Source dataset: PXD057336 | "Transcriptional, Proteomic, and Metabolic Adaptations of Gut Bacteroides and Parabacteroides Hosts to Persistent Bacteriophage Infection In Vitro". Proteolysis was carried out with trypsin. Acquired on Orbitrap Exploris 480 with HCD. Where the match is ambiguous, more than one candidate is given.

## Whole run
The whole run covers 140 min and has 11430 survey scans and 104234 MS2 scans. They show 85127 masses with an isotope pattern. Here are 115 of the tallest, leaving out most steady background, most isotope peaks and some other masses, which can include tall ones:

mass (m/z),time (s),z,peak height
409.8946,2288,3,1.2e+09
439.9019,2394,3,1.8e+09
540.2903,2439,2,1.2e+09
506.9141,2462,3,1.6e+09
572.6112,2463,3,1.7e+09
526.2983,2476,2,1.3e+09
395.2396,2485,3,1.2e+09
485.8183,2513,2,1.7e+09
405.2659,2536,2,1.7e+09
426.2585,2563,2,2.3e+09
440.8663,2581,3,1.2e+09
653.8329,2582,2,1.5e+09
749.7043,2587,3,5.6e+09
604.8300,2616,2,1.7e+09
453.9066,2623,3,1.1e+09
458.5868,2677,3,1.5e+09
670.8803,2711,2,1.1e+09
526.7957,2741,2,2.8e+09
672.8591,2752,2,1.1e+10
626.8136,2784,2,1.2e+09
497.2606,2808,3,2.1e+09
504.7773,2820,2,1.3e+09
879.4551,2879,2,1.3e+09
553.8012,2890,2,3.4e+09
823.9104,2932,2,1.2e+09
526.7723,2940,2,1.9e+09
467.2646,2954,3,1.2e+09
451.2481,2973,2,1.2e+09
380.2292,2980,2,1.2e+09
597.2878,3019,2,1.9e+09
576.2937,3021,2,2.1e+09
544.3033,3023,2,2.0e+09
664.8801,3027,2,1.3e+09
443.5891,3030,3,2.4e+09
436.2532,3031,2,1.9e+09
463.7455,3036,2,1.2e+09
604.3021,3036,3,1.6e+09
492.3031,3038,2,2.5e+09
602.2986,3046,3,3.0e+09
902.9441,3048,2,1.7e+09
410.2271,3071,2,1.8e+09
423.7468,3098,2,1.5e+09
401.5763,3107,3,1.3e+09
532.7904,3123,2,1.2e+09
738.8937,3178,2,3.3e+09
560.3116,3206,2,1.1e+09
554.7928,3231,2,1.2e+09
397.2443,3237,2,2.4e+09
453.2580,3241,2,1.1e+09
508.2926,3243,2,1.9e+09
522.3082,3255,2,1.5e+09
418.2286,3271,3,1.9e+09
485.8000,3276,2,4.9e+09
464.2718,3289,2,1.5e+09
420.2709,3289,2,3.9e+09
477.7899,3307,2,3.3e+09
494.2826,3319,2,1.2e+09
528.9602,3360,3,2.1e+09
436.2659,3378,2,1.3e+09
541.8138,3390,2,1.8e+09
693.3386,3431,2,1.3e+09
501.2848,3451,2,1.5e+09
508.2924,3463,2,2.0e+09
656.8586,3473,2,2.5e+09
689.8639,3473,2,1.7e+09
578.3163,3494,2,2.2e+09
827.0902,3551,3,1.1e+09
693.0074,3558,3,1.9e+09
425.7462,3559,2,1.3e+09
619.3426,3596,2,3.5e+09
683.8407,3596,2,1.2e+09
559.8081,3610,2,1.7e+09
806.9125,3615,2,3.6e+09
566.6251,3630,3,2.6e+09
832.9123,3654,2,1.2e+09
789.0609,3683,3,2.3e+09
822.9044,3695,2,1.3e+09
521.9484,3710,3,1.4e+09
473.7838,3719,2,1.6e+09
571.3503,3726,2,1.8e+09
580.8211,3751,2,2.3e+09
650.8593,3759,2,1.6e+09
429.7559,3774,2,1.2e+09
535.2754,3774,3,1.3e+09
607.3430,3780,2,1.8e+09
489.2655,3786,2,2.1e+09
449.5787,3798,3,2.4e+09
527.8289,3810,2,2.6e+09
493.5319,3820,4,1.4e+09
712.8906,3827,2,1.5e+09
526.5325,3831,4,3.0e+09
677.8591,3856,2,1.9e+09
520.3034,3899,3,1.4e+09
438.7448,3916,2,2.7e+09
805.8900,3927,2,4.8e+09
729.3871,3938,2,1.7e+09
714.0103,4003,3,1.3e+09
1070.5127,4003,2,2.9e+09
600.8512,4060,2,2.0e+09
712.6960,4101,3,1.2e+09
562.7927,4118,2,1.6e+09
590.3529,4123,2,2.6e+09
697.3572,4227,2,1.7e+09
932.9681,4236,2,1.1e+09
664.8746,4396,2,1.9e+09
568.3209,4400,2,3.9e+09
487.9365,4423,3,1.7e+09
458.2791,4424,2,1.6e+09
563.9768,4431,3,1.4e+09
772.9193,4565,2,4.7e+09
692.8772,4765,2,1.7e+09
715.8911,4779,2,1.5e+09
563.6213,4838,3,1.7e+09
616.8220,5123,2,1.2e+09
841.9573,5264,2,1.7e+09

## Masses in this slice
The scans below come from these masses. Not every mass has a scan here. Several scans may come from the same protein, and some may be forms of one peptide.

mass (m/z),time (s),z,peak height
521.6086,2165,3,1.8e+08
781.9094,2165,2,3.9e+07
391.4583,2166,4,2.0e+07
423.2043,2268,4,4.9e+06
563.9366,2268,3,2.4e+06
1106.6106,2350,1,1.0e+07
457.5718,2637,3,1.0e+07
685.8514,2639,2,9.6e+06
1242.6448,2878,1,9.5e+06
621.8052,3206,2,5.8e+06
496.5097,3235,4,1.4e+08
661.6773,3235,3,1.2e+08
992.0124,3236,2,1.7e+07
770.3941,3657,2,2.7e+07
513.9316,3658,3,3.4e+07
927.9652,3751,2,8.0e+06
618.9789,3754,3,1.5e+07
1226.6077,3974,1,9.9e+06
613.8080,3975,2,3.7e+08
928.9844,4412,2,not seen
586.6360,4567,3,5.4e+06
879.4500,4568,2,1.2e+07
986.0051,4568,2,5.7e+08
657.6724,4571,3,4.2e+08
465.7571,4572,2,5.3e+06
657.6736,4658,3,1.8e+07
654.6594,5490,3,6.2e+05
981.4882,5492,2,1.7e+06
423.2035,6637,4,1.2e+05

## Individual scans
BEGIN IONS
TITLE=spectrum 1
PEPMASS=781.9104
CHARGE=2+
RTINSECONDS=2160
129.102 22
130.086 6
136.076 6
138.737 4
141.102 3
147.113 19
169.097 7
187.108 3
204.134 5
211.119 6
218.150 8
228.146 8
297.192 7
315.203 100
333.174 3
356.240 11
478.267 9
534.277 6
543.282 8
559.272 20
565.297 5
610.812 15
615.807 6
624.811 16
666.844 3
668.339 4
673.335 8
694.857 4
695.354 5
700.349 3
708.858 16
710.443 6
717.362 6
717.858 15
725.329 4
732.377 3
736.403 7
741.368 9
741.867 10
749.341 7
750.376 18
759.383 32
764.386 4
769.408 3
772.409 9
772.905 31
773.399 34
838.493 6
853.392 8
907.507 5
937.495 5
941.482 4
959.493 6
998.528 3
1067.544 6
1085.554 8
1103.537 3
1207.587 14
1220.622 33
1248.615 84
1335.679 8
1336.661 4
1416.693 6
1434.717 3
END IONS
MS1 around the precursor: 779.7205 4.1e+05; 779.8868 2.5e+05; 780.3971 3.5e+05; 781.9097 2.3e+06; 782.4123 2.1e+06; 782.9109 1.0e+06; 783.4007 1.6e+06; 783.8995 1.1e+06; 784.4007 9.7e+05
Annotated peaks: 129.102 y(1)-H2O | 130.086 y(1)-NH3 | 136.076 Imm-Y | 141.102 internal-PA-CO | 147.113 y(1) | 169.097 internal-PA | 211.119 b(2)-NH3 | 218.150 y(2) | 228.146 b(2) | 297.192 y(3)-H2O | 315.203 y(3) | 356.240 b(3) | 478.267 y(4) | 534.277 b(11)-H2O^2 | 543.282 b(11)^2 | 565.297 y(5) | 615.807 b(12)-H2O^2 | 624.811 b(12)^2 | 668.339 y(13)^2 | 673.335 b(13)^2 | 700.349 b(14)-NH3^2 | 708.858 b(14)^2 | 725.329 y(6) | 772.905 p-H2O^2 | 773.399 p-NH3^2 | 838.493 b(9) | 853.392 y(8) | 998.528 b(10) | 1067.544 b(11)-H2O | 1085.554 b(11) | 1207.587 y(12) | 1220.622 a(12) | 1248.615 b(12) | 1335.679 y(13) | 1416.693 b(14)
Sequence: ARKPGSIGAC[Carbamidomethyl]SYPAK
Assignment confidence: 99%
Close rivals: nothing close

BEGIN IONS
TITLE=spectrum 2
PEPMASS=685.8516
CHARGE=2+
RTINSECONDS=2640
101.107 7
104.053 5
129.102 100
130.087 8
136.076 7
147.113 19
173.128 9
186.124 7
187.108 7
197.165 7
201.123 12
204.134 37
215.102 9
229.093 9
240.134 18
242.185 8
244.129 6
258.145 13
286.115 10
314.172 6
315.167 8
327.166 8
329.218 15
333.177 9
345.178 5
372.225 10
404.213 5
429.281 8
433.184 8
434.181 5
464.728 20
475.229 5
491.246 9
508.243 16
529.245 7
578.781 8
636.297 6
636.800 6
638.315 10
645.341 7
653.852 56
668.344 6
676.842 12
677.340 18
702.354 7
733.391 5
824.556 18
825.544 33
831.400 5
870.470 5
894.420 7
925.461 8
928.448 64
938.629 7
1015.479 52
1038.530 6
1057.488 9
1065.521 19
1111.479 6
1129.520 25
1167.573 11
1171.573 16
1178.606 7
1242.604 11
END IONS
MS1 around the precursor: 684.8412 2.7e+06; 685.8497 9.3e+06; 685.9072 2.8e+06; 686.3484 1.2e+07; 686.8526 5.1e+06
Annotated peaks: 101.107 a(1) | 104.053 Imm-M | 129.102 y(1)-H2O | 130.087 y(1)-NH3 | 147.113 y(1) | 186.124 y(2)-H2O | 187.108 y(2)-NH3 | 204.134 y(2) | 242.185 b(2) | 315.167 y(3)-H2O | 333.177 y(3) | 404.213 y(4) | 491.246 y(5) | 638.315 y(6) | 653.852 p-CH4SO^2 | 676.842 p-H2O^2 | 677.340 p-NH3^2 | 733.391 b(7) | 925.461 y(9) | 1038.530 b(10) | 1065.521 y(11)-CH4SO | 1129.520 y(11) | 1167.573 b(11) | 1178.606 y(12)-CH4SO | 1242.604 y(12)
Sequence: KIGM[Oxidation]TSVFSAEGK
Assignment confidence: 99%
Close rivals: nothing close

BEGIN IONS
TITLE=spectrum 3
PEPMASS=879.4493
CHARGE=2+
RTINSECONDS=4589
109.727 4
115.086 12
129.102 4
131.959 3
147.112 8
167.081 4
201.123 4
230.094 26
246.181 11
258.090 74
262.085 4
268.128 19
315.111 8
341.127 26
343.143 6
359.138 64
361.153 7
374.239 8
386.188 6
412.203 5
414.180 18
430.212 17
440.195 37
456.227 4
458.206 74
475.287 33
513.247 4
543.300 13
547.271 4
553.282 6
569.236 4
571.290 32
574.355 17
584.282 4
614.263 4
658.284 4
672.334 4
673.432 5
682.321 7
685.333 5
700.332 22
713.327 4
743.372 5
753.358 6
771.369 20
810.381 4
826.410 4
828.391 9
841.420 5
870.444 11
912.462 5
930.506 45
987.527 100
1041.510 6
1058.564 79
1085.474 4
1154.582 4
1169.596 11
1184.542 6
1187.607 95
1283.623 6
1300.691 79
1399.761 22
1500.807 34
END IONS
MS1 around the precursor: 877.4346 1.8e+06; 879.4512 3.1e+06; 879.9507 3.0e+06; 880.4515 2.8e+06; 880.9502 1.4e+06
Annotated peaks: 129.102 y(1)-H2O | 147.112 y(1) | 201.123 internal-TV | 230.094 a(2) | 246.181 y(2) | 258.090 b(2) | 262.085 internal-C[Carbamidomethyl]T | 315.111 internal-GPC[Carbamidomethyl] | 341.127 b(3)-H2O | 343.143 internal-C[Carbamidomethyl]TV-H2O | 359.138 b(3) | 361.153 internal-C[Carbamidomethyl]TV | 374.239 y(3) | 414.180 internal-GPC[Carbamidomethyl]V | 430.212 a(4) | 440.195 b(4)-H2O | 456.227 internal-PC[Carbamidomethyl]VV | 458.206 b(4) | 475.287 y(4) | 553.282 b(5)-H2O | 571.290 b(5) | 574.355 y(5) | 672.334 a(6) | 682.321 b(6)-H2O | 685.333 internal-PC[Carbamidomethyl]VVTQ | 700.332 b(6) | 743.372 a(7) | 753.358 b(7)-H2O | 771.369 b(7) | 810.381 b(8)-H2O | 828.391 b(8) | 870.444 p-H2O^2 | 930.506 y(8) | 987.527 y(9) | 1058.564 y(10) | 1085.474 b(10) | 1169.596 y(11)-H2O | 1184.542 b(11) | 1187.607 y(11) | 1300.691 y(12) | 1399.761 y(13) | 1500.807 y(14)
Sequence: PC[Carbamidomethyl]TVIEAGPC[Carbamidomethyl]VVTQVK
Assignment confidence: 99%
Close rivals: nothing close

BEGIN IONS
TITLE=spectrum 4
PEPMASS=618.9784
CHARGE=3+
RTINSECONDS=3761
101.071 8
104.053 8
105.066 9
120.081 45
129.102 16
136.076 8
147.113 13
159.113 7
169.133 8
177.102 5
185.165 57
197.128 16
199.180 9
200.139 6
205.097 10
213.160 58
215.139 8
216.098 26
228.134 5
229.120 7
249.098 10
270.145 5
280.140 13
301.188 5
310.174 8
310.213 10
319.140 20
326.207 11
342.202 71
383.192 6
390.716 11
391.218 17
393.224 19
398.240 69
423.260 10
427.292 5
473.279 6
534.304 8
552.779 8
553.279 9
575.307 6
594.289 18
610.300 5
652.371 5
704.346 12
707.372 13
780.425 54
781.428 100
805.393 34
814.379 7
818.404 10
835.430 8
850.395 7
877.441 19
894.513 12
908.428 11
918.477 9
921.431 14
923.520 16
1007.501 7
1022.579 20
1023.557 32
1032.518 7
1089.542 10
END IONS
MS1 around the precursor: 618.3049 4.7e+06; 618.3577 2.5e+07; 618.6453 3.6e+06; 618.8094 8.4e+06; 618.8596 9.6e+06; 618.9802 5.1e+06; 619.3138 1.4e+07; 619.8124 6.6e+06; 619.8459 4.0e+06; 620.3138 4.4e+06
Annotated peaks: 101.071 Imm-Q | 120.081 Imm-F | 129.102 y(1)-H2O | 136.076 Imm-Y | 147.113 y(1) | 159.113 a(2) | 280.140 b(5)^2 | 594.289 y(5) | 707.372 y(6) | 818.404 y(7)-NH3 | 835.430 y(7) | 850.395 b(8) | 921.431 b(9)
Sequence: SVEKDGYAAVQLGFQDK
Assignment confidence: 90%
Close rivals: nothing close
Probable co-eluting peptide: FGNLTELDAEK (2+), giving 205.097 b(2) | 319.140 b(3) | 575.307 y(5) | 704.346 y(6) | 805.393 y(7) | 918.477 y(8) | 1032.518 y(9) | 1089.542 y(10)

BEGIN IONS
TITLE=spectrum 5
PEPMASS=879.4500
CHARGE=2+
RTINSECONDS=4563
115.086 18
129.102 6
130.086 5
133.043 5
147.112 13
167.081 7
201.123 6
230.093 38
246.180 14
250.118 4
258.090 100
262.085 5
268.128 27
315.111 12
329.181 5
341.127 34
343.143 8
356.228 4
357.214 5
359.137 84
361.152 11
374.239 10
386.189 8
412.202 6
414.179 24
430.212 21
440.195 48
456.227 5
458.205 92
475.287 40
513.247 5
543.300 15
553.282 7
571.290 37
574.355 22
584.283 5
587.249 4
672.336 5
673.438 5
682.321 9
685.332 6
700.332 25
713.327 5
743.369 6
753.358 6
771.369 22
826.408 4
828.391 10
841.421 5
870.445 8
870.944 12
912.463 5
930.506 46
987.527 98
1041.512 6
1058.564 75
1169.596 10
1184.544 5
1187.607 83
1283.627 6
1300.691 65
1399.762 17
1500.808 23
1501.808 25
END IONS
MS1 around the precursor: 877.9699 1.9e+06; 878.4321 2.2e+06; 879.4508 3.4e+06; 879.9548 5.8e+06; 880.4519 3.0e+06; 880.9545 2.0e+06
Same precursor as scan 3 and at about the same time. The peaks in common include scan 3's y(5), y(8), y(9), y(10), y(11), y(12), y(13) and y(14).
Annotated peaks: 129.102 y(1)-H2O | 130.086 y(1)-NH3 | 133.043 Imm-C(cam) | 147.112 y(1) | 201.123 internal-TV | 230.093 a(2) | 246.180 y(2) | 258.090 b(2) | 262.085 internal-C[Carbamidomethyl]T | 315.111 internal-GPC[Carbamidomethyl] | 329.181 internal-VTQ | 341.127 b(3)-H2O | 343.143 internal-C[Carbamidomethyl]TV-H2O | 356.228 y(3)-H2O | 357.214 y(3)-NH3 | 359.137 b(3) | 361.152 internal-C[Carbamidomethyl]TV | 374.239 y(3) | 414.179 internal-GPC[Carbamidomethyl]V | 430.212 a(4) | 440.195 b(4)-H2O | 456.227 internal-PC[Carbamidomethyl]VV | 458.205 b(4) | 475.287 y(4) | 553.282 b(5)-H2O | 571.290 b(5) | 574.355 y(5) | 672.336 a(6) | 682.321 b(6)-H2O | 685.332 internal-PC[Carbamidomethyl]VVTQ | 700.332 b(6) | 743.369 a(7) | 753.358 b(7)-H2O | 771.369 b(7) | 828.391 b(8) | 870.445 p-H2O^2 | 870.944 p-H2O^2+i | 930.506 y(8) | 987.527 y(9) | 1058.564 y(10) | 1169.596 y(11)-H2O | 1184.544 b(11) | 1187.607 y(11) | 1300.691 y(12) | 1399.762 y(13) | 1500.808 y(14) | 1501.808 y(14)+i
Sequence: PC[Carbamidomethyl]TVIEAGPC[Carbamidomethyl]VVTQVK
Assignment confidence: 99%
Close rivals: nothing close

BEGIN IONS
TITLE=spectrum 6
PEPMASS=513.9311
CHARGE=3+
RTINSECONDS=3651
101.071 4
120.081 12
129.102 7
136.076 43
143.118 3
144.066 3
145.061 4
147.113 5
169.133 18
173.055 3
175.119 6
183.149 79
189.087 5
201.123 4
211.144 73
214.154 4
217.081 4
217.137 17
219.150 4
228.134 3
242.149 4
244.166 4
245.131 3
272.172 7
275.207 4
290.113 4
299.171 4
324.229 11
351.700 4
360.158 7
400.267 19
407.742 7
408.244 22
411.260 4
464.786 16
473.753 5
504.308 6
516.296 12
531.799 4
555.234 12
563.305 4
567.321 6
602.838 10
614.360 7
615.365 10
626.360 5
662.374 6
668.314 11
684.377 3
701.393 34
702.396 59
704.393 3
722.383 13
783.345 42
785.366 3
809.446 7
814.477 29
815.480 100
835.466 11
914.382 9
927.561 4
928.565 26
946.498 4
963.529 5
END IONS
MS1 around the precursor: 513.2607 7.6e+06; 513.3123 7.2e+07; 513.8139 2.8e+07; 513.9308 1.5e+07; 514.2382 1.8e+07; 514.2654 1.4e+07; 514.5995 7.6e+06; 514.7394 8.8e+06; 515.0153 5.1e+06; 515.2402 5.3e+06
Annotated peaks: 101.071 Imm-Q | 120.081 Imm-F | 129.102 y(1)-H2O | 136.076 Imm-Y | 145.061 a(2) | 147.113 y(1) | 173.055 b(2) | 275.207 y(2) | 473.753 y(8)-NH3^2 | 531.799 y(9)^2 | 567.321 y(10)^2 | 602.838 y(11)^2 | 684.377 y(12)^2 | 722.383 y(6) | 835.466 y(7) | 946.498 y(8)-NH3 | 963.529 y(8)
Sequence: DGYAAVQLGFQDKK
Assignment confidence: 99%
Close rivals: nothing close
Probable co-eluting peptide: LMDIGC[Carbamidomethyl]YR (2+), giving 175.119 y(1) | 245.131 b(2) | 360.158 b(3) | 555.234 y(4) | 668.314 y(5) | 783.345 y(6) | 914.382 y(7)

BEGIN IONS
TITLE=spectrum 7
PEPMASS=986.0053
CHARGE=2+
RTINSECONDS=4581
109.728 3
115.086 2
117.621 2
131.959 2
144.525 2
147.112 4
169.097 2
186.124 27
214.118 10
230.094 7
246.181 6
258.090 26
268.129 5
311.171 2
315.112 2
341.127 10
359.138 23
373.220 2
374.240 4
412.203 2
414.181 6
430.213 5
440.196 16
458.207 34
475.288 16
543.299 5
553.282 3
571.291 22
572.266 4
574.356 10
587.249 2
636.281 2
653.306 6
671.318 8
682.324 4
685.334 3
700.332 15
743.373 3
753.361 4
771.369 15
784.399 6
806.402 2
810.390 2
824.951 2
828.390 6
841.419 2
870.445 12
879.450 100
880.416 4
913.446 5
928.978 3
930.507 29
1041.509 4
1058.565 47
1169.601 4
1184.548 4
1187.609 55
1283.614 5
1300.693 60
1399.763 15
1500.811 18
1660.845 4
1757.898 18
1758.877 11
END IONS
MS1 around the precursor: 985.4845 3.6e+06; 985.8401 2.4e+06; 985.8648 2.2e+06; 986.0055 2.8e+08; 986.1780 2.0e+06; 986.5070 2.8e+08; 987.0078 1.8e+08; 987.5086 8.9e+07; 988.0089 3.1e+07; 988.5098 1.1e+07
Relative to scan 5, this peptide measures about 213.11 Da heavier. The two peak together, so the shorter may have broken off the longer in the ion source. Recurring here: that scan's y(4), y(5), y(8), y(10), y(11), y(12), y(13) and y(14). Moved by the same mass: that scan's b(4) to 671.318 (b(6) here), b(5) to 784.399 (b(7) here), b(6) to 913.446 (b(8) here), b(8) to 1041.509 (b(10) here).
Annotated peaks: 147.112 y(1) | 186.124 a(2) | 214.118 b(2) | 230.094 internal-PC[Carbamidomethyl]-CO | 246.181 y(2) | 258.090 internal-PC[Carbamidomethyl] | 311.171 b(3) | 315.112 internal-GPC[Carbamidomethyl] | 341.127 internal-PC[Carbamidomethyl]T-H2O | 359.138 internal-PC[Carbamidomethyl]T | 374.240 y(3) | 414.181 internal-GPC[Carbamidomethyl]V | 458.207 internal-VPC[Carbamidomethyl]T | 475.288 y(4) | 571.291 internal-PC[Carbamidomethyl]TVI | 574.356 y(5) | 653.306 b(6)-H2O | 671.318 b(6) | 685.334 internal-PC[Carbamidomethyl]VVTQ | 700.332 internal-PC[Carbamidomethyl]TVIE | 784.399 b(7) | 870.445 y(16)-H2O^2 | 879.450 y(16)^2 | 913.446 b(8) | 928.978 y(17)^2 | 930.507 y(8) | 1041.509 b(10) | 1058.565 y(10) | 1169.601 y(11)-H2O | 1187.609 y(11) | 1300.693 y(12) | 1399.763 y(13) | 1500.811 y(14) | 1660.845 y(15) | 1757.898 y(16)
Sequence: NVPC[Carbamidomethyl]TVIEAGPC[Carbamidomethyl]VVTQVK
Assignment confidence: 99%
Close rivals: nothing close

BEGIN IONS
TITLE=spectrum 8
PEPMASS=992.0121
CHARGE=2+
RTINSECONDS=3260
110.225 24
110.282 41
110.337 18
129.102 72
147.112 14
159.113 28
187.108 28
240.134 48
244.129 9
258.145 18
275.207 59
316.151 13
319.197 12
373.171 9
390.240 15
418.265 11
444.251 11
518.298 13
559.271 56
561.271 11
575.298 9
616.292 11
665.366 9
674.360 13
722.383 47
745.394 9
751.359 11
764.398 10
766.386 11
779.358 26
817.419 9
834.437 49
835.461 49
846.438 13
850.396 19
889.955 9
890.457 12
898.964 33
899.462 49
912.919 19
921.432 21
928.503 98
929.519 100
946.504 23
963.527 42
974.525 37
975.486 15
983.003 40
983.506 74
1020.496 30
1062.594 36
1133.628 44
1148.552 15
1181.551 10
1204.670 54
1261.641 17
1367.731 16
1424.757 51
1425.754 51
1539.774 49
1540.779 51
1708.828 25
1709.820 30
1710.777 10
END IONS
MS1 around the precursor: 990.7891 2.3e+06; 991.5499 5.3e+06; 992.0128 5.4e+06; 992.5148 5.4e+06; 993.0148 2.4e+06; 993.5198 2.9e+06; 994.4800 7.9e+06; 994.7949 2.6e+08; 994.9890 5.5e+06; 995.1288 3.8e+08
Relative to scan 4, the neutral mass is about 128.10 Da heavier. Shared peaks include that scan's b(8), b(9) and y(1). Moved by the same mass: that scan's y(5) to 722.383 (y(6) here), y(6) to 835.461 (y(7) here), y(7) to 963.527 (y(8) here).
Annotated peaks: 129.102 y(1)-H2O | 147.112 y(1) | 159.113 a(2) | 187.108 b(2) | 240.134 internal-EK-H2O | 244.129 internal-KD | 258.145 internal-EK | 275.207 y(2) | 316.151 b(3) | 373.171 internal-EKD | 390.240 y(3) | 444.251 b(4) | 518.298 y(4) | 559.271 b(5) | 616.292 b(6) | 665.366 y(5) | 722.383 y(6) | 751.359 a(7) | 779.358 b(7) | 834.437 y(15)^2 | 835.461 y(7) | 850.396 b(8) | 889.955 y(16)-H2O^2 | 890.457 y(16)-NH3^2 | 898.964 y(16)^2 | 899.462 y(16)^2+i | 921.432 b(9) | 946.504 y(8)-NH3 | 963.527 y(8) | 983.003 p-H2O^2 | 983.506 p-NH3^2 | 1020.496 b(10) | 1062.594 y(9) | 1133.628 y(10) | 1148.552 b(11) | 1204.670 y(11) | 1261.641 b(12) | 1367.731 y(12) | 1424.757 y(13) | 1425.754 y(13)+i | 1539.774 y(14) | 1540.779 y(14)+i | 1708.828 b(16) | 1709.820 b(16)+i
Sequence: SVEKDGYAAVQLGFQDKK
Assignment confidence: 99%
Close rivals: nothing close

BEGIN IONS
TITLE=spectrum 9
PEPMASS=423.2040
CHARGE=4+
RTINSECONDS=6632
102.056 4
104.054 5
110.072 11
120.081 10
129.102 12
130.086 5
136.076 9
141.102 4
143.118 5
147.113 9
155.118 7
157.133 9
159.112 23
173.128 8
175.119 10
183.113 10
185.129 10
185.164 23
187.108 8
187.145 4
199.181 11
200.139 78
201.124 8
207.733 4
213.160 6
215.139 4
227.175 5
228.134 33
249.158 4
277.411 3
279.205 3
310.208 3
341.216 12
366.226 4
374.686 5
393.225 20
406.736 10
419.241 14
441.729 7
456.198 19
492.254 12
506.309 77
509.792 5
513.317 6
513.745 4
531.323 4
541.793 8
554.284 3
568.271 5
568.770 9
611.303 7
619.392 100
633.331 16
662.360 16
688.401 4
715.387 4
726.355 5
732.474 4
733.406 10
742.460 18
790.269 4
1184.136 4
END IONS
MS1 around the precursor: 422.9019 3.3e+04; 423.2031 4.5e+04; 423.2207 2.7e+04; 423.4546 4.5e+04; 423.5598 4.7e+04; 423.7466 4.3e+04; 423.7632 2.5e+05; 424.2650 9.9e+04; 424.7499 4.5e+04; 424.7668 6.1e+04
Annotated peaks: 110.072 Imm-H | 120.081 Imm-F | 175.119 y(1) | 374.686 y(6)^2 | 456.198 b(5) | 554.284 y(4) | 568.271 y(10)^2 | 568.770 b(12)^2 | 611.303 y(5)
Sequence: HGFGGVGQTTHGQHNR
Assignment confidence: 90%
Close rivals: nothing close

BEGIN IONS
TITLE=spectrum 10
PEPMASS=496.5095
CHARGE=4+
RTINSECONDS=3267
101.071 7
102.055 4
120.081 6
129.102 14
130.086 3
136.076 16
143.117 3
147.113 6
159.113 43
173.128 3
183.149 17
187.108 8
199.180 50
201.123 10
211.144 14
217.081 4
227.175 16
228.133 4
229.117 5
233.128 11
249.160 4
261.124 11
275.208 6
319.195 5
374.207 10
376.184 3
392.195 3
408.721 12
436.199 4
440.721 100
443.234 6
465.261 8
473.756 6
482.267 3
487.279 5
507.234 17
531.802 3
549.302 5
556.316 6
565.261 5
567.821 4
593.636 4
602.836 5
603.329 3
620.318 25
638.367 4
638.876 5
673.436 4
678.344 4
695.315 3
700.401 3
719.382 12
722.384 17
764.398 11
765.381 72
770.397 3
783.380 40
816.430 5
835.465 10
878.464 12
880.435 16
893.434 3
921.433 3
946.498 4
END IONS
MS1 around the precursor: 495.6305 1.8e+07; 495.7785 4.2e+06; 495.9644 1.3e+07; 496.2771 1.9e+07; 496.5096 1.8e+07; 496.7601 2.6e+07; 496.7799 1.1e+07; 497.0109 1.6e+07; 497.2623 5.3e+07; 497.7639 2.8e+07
The same neutral mass as scan 8, at another charge and at about the same time. Shared peaks include scan 8's b(2), b(9), y(1), y(2), y(6) and y(7).
Annotated peaks: 101.071 Imm-Q | 102.055 Imm-E | 120.081 Imm-F | 129.102 y(1)-H2O | 130.086 y(1)-NH3 | 136.076 Imm-Y | 147.113 y(1) | 159.113 a(2) | 187.108 b(2) | 275.208 y(2) | 473.756 y(8)-NH3^2 | 482.267 y(8)^2 | 531.802 y(9)^2 | 602.836 y(11)^2 | 722.384 y(6) | 770.397 y(14)^2 | 835.465 y(7) | 893.434 a(9) | 921.433 b(9) | 946.498 y(8)-NH3
Sequence: SVEKDGYAAVQLGFQDKK
Assignment confidence: 99%
Close rivals: nothing close
Probable co-eluting peptide: LPYLANM[Oxidation]R (2+), giving 211.144 b(2) | 374.207 b(3) | 436.199 y(3) | 507.234 y(4) | 620.318 y(5) | 783.380 y(6) | 880.435 y(7)

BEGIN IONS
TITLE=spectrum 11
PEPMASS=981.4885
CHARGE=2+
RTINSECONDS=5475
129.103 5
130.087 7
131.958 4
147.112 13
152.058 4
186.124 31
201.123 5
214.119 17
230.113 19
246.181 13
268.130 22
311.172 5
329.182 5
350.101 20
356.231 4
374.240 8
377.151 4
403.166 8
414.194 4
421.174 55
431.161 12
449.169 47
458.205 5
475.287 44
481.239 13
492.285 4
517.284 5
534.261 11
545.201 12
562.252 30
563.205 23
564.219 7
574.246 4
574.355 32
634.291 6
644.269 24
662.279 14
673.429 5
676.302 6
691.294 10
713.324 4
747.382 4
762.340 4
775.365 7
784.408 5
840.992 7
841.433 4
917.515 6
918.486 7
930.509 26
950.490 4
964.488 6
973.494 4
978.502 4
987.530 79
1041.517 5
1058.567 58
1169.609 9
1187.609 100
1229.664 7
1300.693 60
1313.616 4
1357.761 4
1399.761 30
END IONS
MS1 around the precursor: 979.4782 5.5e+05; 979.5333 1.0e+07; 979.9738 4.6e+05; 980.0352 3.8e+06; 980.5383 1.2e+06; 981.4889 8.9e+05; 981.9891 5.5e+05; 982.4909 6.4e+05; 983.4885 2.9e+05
Compared with scan 7, this peptide measures about 9.03 Da lighter. Recurring here: that scan's y(3), y(4), y(5), y(8), y(10), y(11), y(12) and y(13). Shifted by that mass: that scan's b(6) to 662.279, b(7) to 775.365.
Annotated peaks: 129.103 y(1)-H2O | 130.087 y(1)-NH3 | 147.112 y(1) | 186.124 a(2) | 201.123 internal-TV | 214.119 b(2) | 230.113 internal-TQ | 246.181 y(2) | 311.172 b(3) | 329.182 internal-VTQ | 350.101 internal-PC[Trioxidation]T | 356.231 y(3)-H2O | 374.240 y(3) | 449.169 internal-VPC[Trioxidation]T | 475.287 y(4) | 545.201 b(5)-H2O | 562.252 internal-PC[Trioxidation]TVI | 574.355 y(5) | 634.291 a(6) | 644.269 b(6)-H2O | 662.279 b(6) | 673.429 y(6) | 691.294 internal-PC[Trioxidation]TVIE | 775.365 b(7) | 930.509 y(8) | 987.530 y(9) | 1058.567 y(10) | 1169.609 y(11)-H2O | 1187.609 y(11) | 1300.693 y(12) | 1399.761 y(13)
Sequence: NVPC[Trioxidation]TVIEAGPC[Carbamidomethyl]VVTQVK
Assignment confidence: 90%
Close rivals: nothing close

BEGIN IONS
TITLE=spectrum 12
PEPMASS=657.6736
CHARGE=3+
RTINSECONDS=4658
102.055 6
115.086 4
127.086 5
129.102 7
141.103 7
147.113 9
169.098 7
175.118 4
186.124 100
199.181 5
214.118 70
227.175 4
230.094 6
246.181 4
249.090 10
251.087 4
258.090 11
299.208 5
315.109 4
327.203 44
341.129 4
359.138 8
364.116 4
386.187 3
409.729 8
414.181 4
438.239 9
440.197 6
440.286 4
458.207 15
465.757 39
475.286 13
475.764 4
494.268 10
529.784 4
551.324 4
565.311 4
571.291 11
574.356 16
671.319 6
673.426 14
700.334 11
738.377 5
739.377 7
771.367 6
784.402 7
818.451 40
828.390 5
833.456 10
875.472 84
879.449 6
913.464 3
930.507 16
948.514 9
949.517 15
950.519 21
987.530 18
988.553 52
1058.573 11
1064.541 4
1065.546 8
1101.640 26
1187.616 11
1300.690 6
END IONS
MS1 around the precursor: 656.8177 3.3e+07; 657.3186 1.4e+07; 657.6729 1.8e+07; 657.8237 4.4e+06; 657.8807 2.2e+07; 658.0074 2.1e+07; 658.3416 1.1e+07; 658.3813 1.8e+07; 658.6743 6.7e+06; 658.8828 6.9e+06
The same neutral mass as scan 7, in a different charge state. Shared peaks include that scan's y(2), y(4), y(5), y(8), y(10), y(11), y(12) and y(16)^2.
Annotated peaks: 102.055 Imm-E | 129.102 y(1)-H2O | 147.113 y(1) | 186.124 a(2) | 214.118 b(2) | 230.094 internal-PC[Carbamidomethyl]-CO | 246.181 y(2) | 258.090 internal-PC[Carbamidomethyl] | 315.109 internal-GPC[Carbamidomethyl] | 341.129 internal-PC[Carbamidomethyl]T-H2O | 359.138 internal-PC[Carbamidomethyl]T | 414.181 internal-GPC[Carbamidomethyl]V | 458.207 internal-VPC[Carbamidomethyl]T | 465.757 y(8)^2 | 475.286 y(4) | 494.268 y(9)^2 | 529.784 y(10)^2 | 571.291 internal-PC[Carbamidomethyl]TVI | 574.356 y(5) | 671.319 b(6) | 673.426 y(6) | 700.334 internal-PC[Carbamidomethyl]TVIE | 784.402 b(7) | 833.456 y(7) | 879.449 y(16)^2 | 930.507 y(8) | 987.530 y(9) | 1058.573 y(10) | 1187.616 y(11) | 1300.690 y(12)
Sequence: NVPC[Carbamidomethyl]TVIEAGPC[Carbamidomethyl]VVTQVK
Assignment confidence: 99%
Close rivals: nothing close
Probable co-eluting peptide: NVLLGPGVNIYR (2+), giving 175.118 y(1) | 327.203 b(3) | 440.286 b(4) | 565.311 y(4) | 818.451 y(7) | 875.472 y(8) | 988.553 y(9) | 1101.640 y(10)

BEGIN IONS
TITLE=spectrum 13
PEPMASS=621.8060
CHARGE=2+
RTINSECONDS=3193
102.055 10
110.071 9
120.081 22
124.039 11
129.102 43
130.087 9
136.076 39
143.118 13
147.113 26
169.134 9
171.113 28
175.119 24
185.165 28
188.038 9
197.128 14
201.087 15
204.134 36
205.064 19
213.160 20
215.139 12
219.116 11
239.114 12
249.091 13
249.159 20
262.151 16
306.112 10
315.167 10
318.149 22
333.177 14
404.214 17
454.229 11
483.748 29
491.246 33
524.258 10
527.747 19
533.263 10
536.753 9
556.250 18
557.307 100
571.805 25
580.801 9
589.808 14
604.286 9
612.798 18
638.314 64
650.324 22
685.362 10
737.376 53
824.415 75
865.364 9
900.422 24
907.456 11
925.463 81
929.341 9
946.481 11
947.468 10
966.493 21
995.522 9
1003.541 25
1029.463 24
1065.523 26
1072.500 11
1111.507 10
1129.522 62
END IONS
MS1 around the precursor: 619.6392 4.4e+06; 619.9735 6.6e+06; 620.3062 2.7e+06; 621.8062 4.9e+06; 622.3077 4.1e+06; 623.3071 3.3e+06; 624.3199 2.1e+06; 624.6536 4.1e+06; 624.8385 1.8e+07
Compared with scan 2, this peptide measures about 128.09 Da lighter. Shared peaks include that scan's y(1), y(2), y(3), y(4), y(5), y(6), y(9) and y(11).
Annotated peaks: 102.055 Imm-E | 120.081 Imm-F | 129.102 y(1)-H2O | 130.087 y(1)-NH3 | 143.118 a(2) | 147.113 y(1) | 171.113 b(2) | 201.087 internal-AE | 204.134 y(2) | 205.064 internal-GM[Oxidation] | 249.091 internal-M[Oxidation]T | 306.112 internal-GM[Oxidation]T | 315.167 y(3)-H2O | 318.149 b(3) | 333.177 y(3) | 404.214 y(4) | 454.229 y(9)-H2O^2 | 491.246 y(5) | 527.747 y(10)-H2O^2 | 536.753 y(10)^2 | 589.808 p-CH4SO^2 | 612.798 p-H2O^2 | 638.314 y(6) | 737.376 y(7) | 824.415 y(8) | 907.456 y(9)-H2O | 925.463 y(9) | 1065.523 y(11)-CH4SO | 1072.500 y(10) | 1111.507 y(11)-H2O | 1129.522 y(11)
Sequence: IGM[Oxidation]TSVFSAEGK
Assignment confidence: 99%
Close rivals: nothing close

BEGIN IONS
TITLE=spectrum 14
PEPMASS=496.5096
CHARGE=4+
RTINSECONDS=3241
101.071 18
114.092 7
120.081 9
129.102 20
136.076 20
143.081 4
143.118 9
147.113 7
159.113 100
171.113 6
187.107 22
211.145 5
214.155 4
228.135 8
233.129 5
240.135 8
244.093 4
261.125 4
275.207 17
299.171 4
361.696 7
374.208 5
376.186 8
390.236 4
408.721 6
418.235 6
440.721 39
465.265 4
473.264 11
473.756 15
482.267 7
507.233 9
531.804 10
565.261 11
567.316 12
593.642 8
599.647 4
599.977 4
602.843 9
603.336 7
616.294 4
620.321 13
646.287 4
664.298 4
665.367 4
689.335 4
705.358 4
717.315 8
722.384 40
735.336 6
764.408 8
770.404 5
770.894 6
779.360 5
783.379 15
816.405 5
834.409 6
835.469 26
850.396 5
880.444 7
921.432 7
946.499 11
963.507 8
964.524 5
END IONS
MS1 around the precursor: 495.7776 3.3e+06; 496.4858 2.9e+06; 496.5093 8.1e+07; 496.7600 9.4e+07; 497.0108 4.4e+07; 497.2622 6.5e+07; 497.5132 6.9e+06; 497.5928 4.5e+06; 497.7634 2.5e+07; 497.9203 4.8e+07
The same neutral mass as scan 8, in a different charge state and at about the same time. The peaks in common include scan 8's b(8), b(9), y(1), y(2), y(3), y(5), y(6) and y(7).
Annotated peaks: 101.071 Imm-Q | 120.081 Imm-F | 129.102 y(1)-H2O | 136.076 Imm-Y | 143.081 internal-AA | 143.118 internal-AV-CO | 147.113 y(1) | 159.113 a(2) | 171.113 internal-AV | 187.107 b(2) | 228.135 internal-VQ | 244.093 internal-QD | 275.207 y(2) | 299.171 internal-AVQ | 361.696 y(6)^2 | 390.236 y(3) | 418.235 y(7)^2 | 473.264 y(8)-H2O^2 | 473.756 y(8)-NH3^2 | 482.267 y(8)^2 | 531.804 y(9)^2 | 567.316 y(10)^2 | 599.647 y(16)^3 | 599.977 y(16)^3+i | 602.843 y(11)^2 | 616.294 b(6) | 665.367 y(5) | 705.358 y(6)-NH3 | 722.384 y(6) | 770.404 y(14)^2 | 779.360 b(7) | 835.469 y(7) | 850.396 b(8) | 921.432 b(9) | 946.499 y(8)-NH3
Sequence: SVEKDGYAAVQLGFQDKK
Assignment confidence: 99%
Close rivals: nothing close
Probable co-eluting peptide: LPYLANM[Oxidation]R (2+), giving 211.145 b(2) | 374.208 b(3) | 507.233 y(4) | 620.321 y(5) | 783.379 y(6)

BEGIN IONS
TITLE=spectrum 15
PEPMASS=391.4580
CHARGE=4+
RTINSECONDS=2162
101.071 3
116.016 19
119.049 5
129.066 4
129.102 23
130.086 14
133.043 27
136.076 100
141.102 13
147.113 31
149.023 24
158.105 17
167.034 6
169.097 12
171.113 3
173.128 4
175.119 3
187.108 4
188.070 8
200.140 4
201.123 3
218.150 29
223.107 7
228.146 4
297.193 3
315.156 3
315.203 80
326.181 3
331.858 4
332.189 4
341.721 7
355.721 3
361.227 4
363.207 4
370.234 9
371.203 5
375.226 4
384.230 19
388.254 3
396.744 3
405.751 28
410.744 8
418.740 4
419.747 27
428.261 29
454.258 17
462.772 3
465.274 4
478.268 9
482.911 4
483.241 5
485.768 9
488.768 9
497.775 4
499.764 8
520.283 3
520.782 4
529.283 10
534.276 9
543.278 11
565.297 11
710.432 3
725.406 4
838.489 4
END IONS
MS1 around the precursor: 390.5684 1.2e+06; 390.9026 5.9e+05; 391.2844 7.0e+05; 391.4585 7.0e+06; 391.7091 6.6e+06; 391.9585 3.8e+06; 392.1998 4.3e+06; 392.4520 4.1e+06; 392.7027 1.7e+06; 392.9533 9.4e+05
Same neutral mass as scan 1, in a different charge state and at about the same time. Recurring here: scan 1's b(2), b(9), b(11)^2, y(1), y(2), y(3), y(4) and y(5).
Annotated peaks: 101.071 internal-GA-CO | 129.066 internal-GA | 129.102 y(1)-H2O | 130.086 y(1)-NH3 | 133.043 Imm-C(cam) | 136.076 Imm-Y | 141.102 internal-PA-CO | 147.113 y(1) | 158.105 y(3)^2 | 169.097 internal-PA | 171.113 internal-IG | 200.140 y(2)-H2O | 201.123 y(2)-NH3 | 218.150 y(2) | 228.146 b(2) | 297.193 y(3)-H2O | 315.203 y(3) | 355.721 b(7)^2 | 375.226 b(8)-H2O^2 | 384.230 b(8)^2 | 410.744 b(9)-H2O^2 | 419.747 b(9)^2 | 478.268 y(4) | 499.764 b(10)^2 | 534.276 b(11)-H2O^2 | 543.278 b(11)^2 | 565.297 y(5) | 710.432 b(7) | 838.489 b(9)
Sequence: ARKPGSIGAC[Carbamidomethyl]SYPAK
Assignment confidence: 99%
Close rivals: nothing close

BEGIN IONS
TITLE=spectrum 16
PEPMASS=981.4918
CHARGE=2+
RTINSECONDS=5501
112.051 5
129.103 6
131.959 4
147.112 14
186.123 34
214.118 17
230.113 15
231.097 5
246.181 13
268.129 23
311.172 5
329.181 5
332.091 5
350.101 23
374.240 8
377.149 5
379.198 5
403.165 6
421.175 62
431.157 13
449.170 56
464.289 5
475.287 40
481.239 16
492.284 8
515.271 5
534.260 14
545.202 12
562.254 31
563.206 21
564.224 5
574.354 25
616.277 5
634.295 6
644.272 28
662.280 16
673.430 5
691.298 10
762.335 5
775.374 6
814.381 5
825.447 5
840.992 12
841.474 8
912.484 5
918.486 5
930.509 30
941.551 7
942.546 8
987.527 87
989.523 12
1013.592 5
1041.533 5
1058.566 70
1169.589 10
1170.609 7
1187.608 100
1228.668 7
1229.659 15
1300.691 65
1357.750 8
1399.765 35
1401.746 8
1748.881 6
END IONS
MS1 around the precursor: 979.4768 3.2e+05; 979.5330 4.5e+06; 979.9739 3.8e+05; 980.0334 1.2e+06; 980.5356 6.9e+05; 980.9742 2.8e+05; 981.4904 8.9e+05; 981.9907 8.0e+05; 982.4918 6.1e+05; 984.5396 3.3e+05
The same precursor as scan 11 and at about the same time. Recurring here: scan 11's y(5), y(6), y(8), y(9), y(10), y(11), y(12) and y(13).
Annotated peaks: 129.103 y(1)-H2O | 147.112 y(1) | 186.123 a(2) | 214.118 b(2) | 230.113 internal-TQ | 246.181 y(2) | 311.172 b(3) | 329.181 internal-VTQ | 332.091 internal-PC[Trioxidation]T-H2O | 350.101 internal-PC[Trioxidation]T | 374.240 y(3) | 449.170 internal-VPC[Trioxidation]T | 475.287 y(4) | 545.202 b(5)-H2O | 562.254 internal-PC[Trioxidation]TVI | 563.206 b(5) | 574.354 y(5) | 644.272 b(6)-H2O | 662.280 b(6) | 673.430 y(6) | 691.298 internal-PC[Trioxidation]TVIE | 775.374 b(7) | 930.509 y(8) | 987.527 y(9) | 1041.533 y(10)-NH3 | 1058.566 y(10) | 1169.589 y(11)-H2O | 1187.608 y(11) | 1300.691 y(12) | 1399.765 y(13)
Sequence: NVPC[Trioxidation]TVIEAGPC[Carbamidomethyl]VVTQVK
Assignment confidence: 90%
Close rivals: nothing close

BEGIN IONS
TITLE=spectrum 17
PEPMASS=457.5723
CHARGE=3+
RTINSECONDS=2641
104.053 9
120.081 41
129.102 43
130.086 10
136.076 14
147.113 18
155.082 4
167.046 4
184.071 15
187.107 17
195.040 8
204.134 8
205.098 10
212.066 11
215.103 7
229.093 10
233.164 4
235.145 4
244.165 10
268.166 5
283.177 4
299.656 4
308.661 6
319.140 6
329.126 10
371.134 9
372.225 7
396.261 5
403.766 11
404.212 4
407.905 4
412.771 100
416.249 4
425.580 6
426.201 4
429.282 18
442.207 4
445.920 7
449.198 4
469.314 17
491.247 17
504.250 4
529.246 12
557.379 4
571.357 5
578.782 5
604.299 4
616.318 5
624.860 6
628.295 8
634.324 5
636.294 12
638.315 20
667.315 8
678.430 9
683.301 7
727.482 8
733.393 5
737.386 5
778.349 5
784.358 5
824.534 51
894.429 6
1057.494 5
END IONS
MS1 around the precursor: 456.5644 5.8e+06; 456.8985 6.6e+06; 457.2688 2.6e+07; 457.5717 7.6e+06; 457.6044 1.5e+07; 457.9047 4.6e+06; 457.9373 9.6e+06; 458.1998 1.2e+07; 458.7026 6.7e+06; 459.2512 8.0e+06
Same neutral mass as scan 2, in a different charge state and at about the same time. Shared peaks include that scan's b(7), y(1), y(2), y(4), y(5) and y(6).
Annotated peaks: 104.053 Imm-M | 120.081 Imm-F | 129.102 y(1)-H2O | 130.086 y(1)-NH3 | 147.113 y(1) | 187.107 y(2)-NH3 | 204.134 y(2) | 308.661 b(6)-H2O^2 | 404.212 y(4) | 491.247 y(5) | 616.318 b(6)-H2O | 634.324 b(6) | 638.315 y(6) | 733.393 b(7) | 737.386 y(7)
Sequence: KIGM[Oxidation]TSVFSAEGK
Assignment confidence: 99%
Close rivals: nothing close

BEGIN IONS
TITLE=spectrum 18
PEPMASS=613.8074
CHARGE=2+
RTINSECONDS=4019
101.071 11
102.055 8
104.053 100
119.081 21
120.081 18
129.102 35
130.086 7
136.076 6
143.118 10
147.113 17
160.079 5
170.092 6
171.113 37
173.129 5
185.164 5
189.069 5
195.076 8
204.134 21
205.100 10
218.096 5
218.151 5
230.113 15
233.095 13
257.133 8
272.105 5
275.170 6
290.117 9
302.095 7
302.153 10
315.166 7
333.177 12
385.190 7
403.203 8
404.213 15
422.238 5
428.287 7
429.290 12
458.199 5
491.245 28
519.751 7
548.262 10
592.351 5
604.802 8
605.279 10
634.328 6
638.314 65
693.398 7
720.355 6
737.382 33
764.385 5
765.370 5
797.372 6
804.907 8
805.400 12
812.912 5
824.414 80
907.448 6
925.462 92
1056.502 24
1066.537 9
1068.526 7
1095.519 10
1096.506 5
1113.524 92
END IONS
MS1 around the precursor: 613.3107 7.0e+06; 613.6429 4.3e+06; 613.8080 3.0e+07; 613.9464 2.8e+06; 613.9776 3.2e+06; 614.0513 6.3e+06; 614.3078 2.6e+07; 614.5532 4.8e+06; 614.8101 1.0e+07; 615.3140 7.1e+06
Compared with scan 13, the neutral mass is about 16.00 Da lighter. The peaks in common include that scan's y(2), y(3), y(4), y(5), y(6), y(7), y(8) and y(9). Moved by the same mass: scan 13's b(3) to 302.153, y(10) to 1056.502, y(11) to 1113.524.
Annotated peaks: 102.055 Imm-E | 104.053 Imm-M | 120.081 Imm-F | 129.102 y(1)-H2O | 130.086 y(1)-NH3 | 143.118 a(2) | 147.113 y(1) | 171.113 b(2) | 189.069 internal-GM | 204.134 y(2) | 205.100 internal-MT-CO | 233.095 internal-MT | 272.105 internal-GMT-H2O | 290.117 internal-GMT | 302.153 b(3) | 315.166 y(3)-H2O | 333.177 y(3) | 385.190 b(4)-H2O | 403.203 b(4) | 404.213 y(4) | 491.245 y(5) | 519.751 y(10)-H2O^2 | 548.262 y(11)-H2O^2 | 604.802 p-H2O^2 | 638.314 y(6) | 720.355 y(7)-NH3 | 737.382 y(7) | 824.414 y(8) | 907.448 y(9)-H2O | 925.462 y(9) | 1056.502 y(10) | 1095.519 y(11)-H2O | 1096.506 y(11)-NH3 | 1113.524 y(11)
Sequence: IGMTSVFSAEGK
Assignment confidence: 99%
Close rivals: nothing close

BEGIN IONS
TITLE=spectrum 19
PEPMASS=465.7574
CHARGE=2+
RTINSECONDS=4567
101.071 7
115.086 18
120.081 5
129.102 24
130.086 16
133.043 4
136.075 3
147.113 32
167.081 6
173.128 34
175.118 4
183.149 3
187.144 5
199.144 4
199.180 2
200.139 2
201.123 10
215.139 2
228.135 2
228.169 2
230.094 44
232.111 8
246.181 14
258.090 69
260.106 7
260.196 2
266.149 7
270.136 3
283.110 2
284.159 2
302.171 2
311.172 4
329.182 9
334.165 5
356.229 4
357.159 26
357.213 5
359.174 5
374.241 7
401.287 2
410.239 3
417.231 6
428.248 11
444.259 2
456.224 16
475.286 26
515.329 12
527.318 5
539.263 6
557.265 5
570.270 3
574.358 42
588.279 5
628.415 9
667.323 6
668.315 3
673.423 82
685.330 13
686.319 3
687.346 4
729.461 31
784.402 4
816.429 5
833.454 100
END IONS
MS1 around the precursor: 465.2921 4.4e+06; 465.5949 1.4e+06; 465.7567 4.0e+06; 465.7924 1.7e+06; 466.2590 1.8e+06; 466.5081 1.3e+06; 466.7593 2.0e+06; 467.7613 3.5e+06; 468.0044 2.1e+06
Against scan 3, this peptide measures about 827.38 Da lighter. Recurring here: that scan's b(2), y(1), y(2), y(3), y(4) and y(5). Shifted by that mass: that scan's b(11) to 357.159 (b(3) here), y(14) to 673.423 (y(6) here).
Annotated peaks: 101.071 Imm-Q | 129.102 y(1)-H2O | 130.086 y(1)-NH3 | 133.043 Imm-C(cam) | 147.113 y(1) | 173.128 internal-VT-CO | 199.144 internal-VV | 200.139 internal-QV-CO | 201.123 internal-VT | 228.135 internal-QV | 228.169 y(2)-H2O | 230.094 a(2) | 232.111 internal-C[Carbamidomethyl]V-CO | 246.181 y(2) | 258.090 b(2) | 260.106 internal-C[Carbamidomethyl]V | 311.172 internal-VTQ-H2O | 329.182 internal-VTQ | 356.229 y(3)-H2O | 357.159 b(3) | 357.213 y(3)-NH3 | 359.174 internal-C[Carbamidomethyl]VV | 374.241 y(3) | 417.231 y(7)^2 | 428.248 internal-VVTQ | 456.224 b(4) | 475.286 y(4) | 539.263 b(5)-H2O | 574.358 y(5) | 667.323 b(6)-H2O | 673.423 y(6) | 685.330 b(6) | 784.402 b(7) | 816.429 y(7)-NH3 | 833.454 y(7)
Sequence: PC[Carbamidomethyl]VVTQVK
Assignment confidence: 99%
Close rivals: nothing close

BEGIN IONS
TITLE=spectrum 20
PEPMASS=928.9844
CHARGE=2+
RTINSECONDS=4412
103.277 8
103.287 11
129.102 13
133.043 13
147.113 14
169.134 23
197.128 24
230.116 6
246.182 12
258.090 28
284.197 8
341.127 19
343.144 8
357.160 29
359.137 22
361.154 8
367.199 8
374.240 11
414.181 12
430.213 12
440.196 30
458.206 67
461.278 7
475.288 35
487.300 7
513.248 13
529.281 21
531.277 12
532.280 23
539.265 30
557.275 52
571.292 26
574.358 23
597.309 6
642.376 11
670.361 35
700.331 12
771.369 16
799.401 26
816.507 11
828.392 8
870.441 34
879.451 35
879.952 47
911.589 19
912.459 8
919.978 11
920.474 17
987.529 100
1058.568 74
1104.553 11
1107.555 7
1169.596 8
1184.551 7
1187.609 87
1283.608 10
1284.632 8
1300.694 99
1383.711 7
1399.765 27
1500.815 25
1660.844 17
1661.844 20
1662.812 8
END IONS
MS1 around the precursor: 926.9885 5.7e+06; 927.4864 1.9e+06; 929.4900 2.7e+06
Compared with scan 5, the neutral mass is about 99.07 Da heavier. Shared peaks include scan 5's y(4), y(5), y(9), y(10), y(11), y(12), y(13) and y(14). Moved by the same mass: that scan's b(2) to 357.160 (b(3) here), b(3) to 458.206 (b(4) here), b(4) to 557.275 (b(5) here), b(5) to 670.361 (b(6) here), b(6) to 799.401 (b(7) here).
Annotated peaks: 129.102 y(1)-H2O | 133.043 Imm-C(cam) | 147.113 y(1) | 169.134 a(2) | 197.128 b(2) | 230.116 internal-TQ | 246.182 y(2) | 258.090 internal-PC[Carbamidomethyl] | 341.127 internal-PC[Carbamidomethyl]T-H2O | 343.144 internal-C[Carbamidomethyl]TV-H2O | 357.160 b(3) | 359.137 internal-PC[Carbamidomethyl]T | 361.154 internal-C[Carbamidomethyl]TV | 374.240 y(3) | 414.181 internal-GPC[Carbamidomethyl]V | 430.213 a(4) | 440.196 b(4)-H2O | 458.206 b(4) | 475.288 y(4) | 529.281 a(5) | 539.265 b(5)-H2O | 557.275 b(5) | 571.292 internal-PC[Carbamidomethyl]TVI | 574.358 y(5) | 670.361 b(6) | 700.331 internal-PC[Carbamidomethyl]TVIE | 799.401 b(7) | 870.441 b(8) | 879.451 y(16)^2 | 879.952 y(16)^2+i | 919.978 p-H2O^2 | 920.474 p-NH3^2 | 987.529 y(9) | 1058.568 y(10) | 1169.596 y(11)-H2O | 1184.551 b(11) | 1187.609 y(11) | 1283.608 b(12) | 1300.694 y(12) | 1399.765 y(13) | 1500.815 y(14) | 1660.844 y(15) | 1661.844 y(15)+i
Sequence: VPC[Carbamidomethyl]TVIEAGPC[Carbamidomethyl]VVTQVK
Assignment confidence: 99%
Close rivals: nothing close

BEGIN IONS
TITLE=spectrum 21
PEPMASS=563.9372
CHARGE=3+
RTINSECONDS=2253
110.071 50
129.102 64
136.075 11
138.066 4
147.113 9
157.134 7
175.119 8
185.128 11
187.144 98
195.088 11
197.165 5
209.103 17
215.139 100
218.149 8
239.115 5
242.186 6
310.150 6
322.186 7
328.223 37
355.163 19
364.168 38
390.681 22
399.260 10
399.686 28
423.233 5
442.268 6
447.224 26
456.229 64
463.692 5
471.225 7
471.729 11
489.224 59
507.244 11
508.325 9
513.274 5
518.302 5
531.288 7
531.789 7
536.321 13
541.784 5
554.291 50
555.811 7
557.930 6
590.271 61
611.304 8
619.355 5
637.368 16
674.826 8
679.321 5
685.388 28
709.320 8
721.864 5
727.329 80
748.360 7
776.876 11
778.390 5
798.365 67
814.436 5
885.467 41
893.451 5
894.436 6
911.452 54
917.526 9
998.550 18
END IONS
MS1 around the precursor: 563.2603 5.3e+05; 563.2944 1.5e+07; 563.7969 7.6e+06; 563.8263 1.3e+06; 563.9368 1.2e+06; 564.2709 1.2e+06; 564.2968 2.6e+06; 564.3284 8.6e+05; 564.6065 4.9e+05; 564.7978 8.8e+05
Annotated peaks: 110.071 Imm-H | 175.119 y(1) | 195.088 b(2) | 471.729 b(10)^2 | 557.930 p-H2O^3 | 611.304 y(5) | 674.826 y(13)^2 | 748.360 y(6) | 776.876 y(15)^2
Sequence: HGFGGVGQTTHGQHNR
Assignment confidence: 90%
Close rivals: nothing close
Probable co-eluting peptide: TIIAHTPC[Carbamidomethyl]GR (2+), giving 215.139 b(2) | 328.223 b(3) | 399.260 b(4) | 489.224 y(4) | 536.321 b(5) | 590.271 y(5) | 637.368 b(6) | 727.329 y(6) | 798.365 y(7) | 911.452 y(8)

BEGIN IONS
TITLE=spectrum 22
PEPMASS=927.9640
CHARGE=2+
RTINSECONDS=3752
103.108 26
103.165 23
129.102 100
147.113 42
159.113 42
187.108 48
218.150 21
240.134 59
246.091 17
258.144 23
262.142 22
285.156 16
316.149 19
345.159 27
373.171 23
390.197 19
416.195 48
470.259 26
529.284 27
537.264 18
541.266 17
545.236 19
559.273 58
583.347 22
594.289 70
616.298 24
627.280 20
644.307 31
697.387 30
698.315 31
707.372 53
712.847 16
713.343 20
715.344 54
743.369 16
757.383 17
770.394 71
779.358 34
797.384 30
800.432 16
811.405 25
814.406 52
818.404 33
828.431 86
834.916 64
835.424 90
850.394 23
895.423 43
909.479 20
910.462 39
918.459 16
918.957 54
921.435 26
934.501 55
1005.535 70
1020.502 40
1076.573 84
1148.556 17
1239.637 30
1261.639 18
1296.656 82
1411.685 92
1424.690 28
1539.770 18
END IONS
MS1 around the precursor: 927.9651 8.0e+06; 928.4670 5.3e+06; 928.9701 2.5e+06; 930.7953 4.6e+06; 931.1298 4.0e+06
Same neutral mass as scan 4, in a different charge state and at about the same time. Recurring here: that scan's b(8), b(9), y(1), y(5), y(6) and y(7).
Annotated peaks: 129.102 y(1)-H2O | 147.113 y(1) | 159.113 a(2) | 187.108 b(2) | 240.134 internal-EK-H2O | 258.144 internal-EK | 262.142 y(2) | 316.149 b(3) | 373.171 y(3)-NH3 | 390.197 y(3) | 537.264 y(4) | 541.266 b(5)-H2O | 559.273 b(5) | 594.289 y(5) | 616.298 b(6) | 707.372 y(6) | 770.394 y(14)^2 | 779.358 b(7) | 818.404 y(7)-NH3 | 834.916 y(15)^2 | 835.424 y(7) | 850.394 b(8) | 918.957 p-H2O^2 | 921.435 b(9) | 934.501 y(8) | 1005.535 y(9) | 1020.502 b(10) | 1076.573 y(10) | 1148.556 b(11) | 1239.637 y(11) | 1261.639 b(12) | 1296.656 y(12) | 1411.685 y(13) | 1539.770 y(14)
Sequence: SVEKDGYAAVQLGFQDK
Assignment confidence: 99%
Close rivals: nothing close

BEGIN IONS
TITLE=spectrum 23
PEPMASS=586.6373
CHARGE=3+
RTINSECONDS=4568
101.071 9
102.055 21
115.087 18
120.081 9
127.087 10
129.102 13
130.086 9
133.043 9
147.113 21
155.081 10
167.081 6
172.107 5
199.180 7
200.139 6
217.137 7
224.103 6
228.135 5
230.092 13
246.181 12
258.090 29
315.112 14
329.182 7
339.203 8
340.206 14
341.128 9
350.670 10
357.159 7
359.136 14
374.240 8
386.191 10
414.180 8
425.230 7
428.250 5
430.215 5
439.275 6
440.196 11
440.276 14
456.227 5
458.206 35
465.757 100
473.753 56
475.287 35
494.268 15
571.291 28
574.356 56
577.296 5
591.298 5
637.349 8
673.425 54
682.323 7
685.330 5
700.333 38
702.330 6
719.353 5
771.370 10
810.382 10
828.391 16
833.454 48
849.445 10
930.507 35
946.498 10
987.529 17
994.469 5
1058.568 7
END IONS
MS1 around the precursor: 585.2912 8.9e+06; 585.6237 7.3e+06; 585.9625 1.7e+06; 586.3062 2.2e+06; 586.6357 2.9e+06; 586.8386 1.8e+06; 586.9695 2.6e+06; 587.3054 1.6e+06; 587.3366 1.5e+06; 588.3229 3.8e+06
Same neutral mass as scan 5, in a different charge state and at about the same time. Shared peaks include that scan's y(1), y(2), y(3), y(4), y(5), y(8), y(9) and y(10).
Annotated peaks: 101.071 Imm-Q | 102.055 Imm-E | 127.087 internal-GP-CO | 129.102 y(1)-H2O | 130.086 y(1)-NH3 | 133.043 Imm-C(cam) | 147.113 y(1) | 155.081 internal-GP | 200.139 internal-QV-CO | 228.135 internal-QV | 246.181 y(2) | 258.090 b(2) | 315.112 internal-GPC[Carbamidomethyl] | 329.182 internal-VTQ | 341.128 b(3)-H2O | 357.159 internal-PC[Carbamidomethyl]V | 359.136 b(3) | 374.240 y(3) | 414.180 internal-GPC[Carbamidomethyl]V | 428.250 internal-VVTQ | 430.215 a(4) | 440.196 b(4)-H2O | 456.227 internal-PC[Carbamidomethyl]VV | 458.206 b(4) | 465.757 y(8)^2 | 475.287 y(4) | 494.268 y(9)^2 | 571.291 b(5) | 574.356 y(5) | 673.425 y(6) | 682.323 b(6)-H2O | 685.330 internal-PC[Carbamidomethyl]VVTQ | 700.333 b(6) | 771.370 b(7) | 810.382 b(8)-H2O | 828.391 b(8) | 833.454 y(7) | 930.507 y(8) | 987.529 y(9) | 1058.568 y(10)
Sequence: PC[Carbamidomethyl]TVIEAGPC[Carbamidomethyl]VVTQVK
Assignment confidence: 99%
Close rivals: nothing close

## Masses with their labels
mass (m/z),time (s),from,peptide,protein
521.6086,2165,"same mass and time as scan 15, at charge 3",ARKPGSIGAC[Carbamidomethyl]SYPAK,rplC
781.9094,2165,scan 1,ARKPGSIGAC[Carbamidomethyl]SYPAK,rplC
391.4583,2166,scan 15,ARKPGSIGAC[Carbamidomethyl]SYPAK,rplC
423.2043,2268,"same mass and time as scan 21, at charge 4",HGFGGVGQTTHGQHNR,rplC
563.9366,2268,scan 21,HGFGGVGQTTHGQHNR,rplC
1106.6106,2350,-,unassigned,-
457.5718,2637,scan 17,KIGM[Oxidation]TSVFSAEGK,rplC
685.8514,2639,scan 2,KIGM[Oxidation]TSVFSAEGK,rplC
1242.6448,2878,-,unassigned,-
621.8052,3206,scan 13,IGM[Oxidation]TSVFSAEGK,rplC
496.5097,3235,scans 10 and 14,SVEKDGYAAVQLGFQDKK,rplC
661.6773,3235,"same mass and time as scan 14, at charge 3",SVEKDGYAAVQLGFQDKK,rplC
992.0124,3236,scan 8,SVEKDGYAAVQLGFQDKK,rplC
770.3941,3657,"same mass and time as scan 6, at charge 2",DGYAAVQLGFQDKK,rplC
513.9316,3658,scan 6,DGYAAVQLGFQDKK,rplC
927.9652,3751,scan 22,SVEKDGYAAVQLGFQDK,rplC
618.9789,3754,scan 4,SVEKDGYAAVQLGFQDK,rplC
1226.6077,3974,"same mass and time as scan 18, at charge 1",IGMTSVFSAEGK,rplC
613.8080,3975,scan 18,IGMTSVFSAEGK,rplC
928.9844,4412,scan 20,VPC[Carbamidomethyl]TVIEAGPC[Carbamidomethyl]VVTQVK,rplC
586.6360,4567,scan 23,PC[Carbamidomethyl]TVIEAGPC[Carbamidomethyl]VVTQVK,rplC
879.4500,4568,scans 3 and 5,PC[Carbamidomethyl]TVIEAGPC[Carbamidomethyl]VVTQVK,rplC
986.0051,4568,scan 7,NVPC[Carbamidomethyl]TVIEAGPC[Carbamidomethyl]VVTQVK,rplC
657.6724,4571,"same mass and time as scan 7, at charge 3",NVPC[Carbamidomethyl]TVIEAGPC[Carbamidomethyl]VVTQVK,rplC
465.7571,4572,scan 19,PC[Carbamidomethyl]VVTQVK,rplC
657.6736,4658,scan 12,NVPC[Carbamidomethyl]TVIEAGPC[Carbamidomethyl]VVTQVK,rplC
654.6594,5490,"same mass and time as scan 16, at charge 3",NVPC[Trioxidation]TVIEAGPC[Carbamidomethyl]VVTQVK,rplC
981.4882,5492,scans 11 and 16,NVPC[Trioxidation]TVIEAGPC[Carbamidomethyl]VVTQVK,rplC
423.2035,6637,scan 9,HGFGGVGQTTHGQHNR,rplC

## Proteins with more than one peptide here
- Scans 1, 2, 3, 4, 5, 6, 7, 8, 9, 10, 11, 12, 13, 14, 15, 16, 17, 18, 19, 20, 21, 22 and 23: 11 peptides of Large ribosomal subunit protein uL3 (rplC, A0A3E4L2I1, Bacteroides intestinalis). These scans cover residues 8-56 and 124-154 of its 205 residues.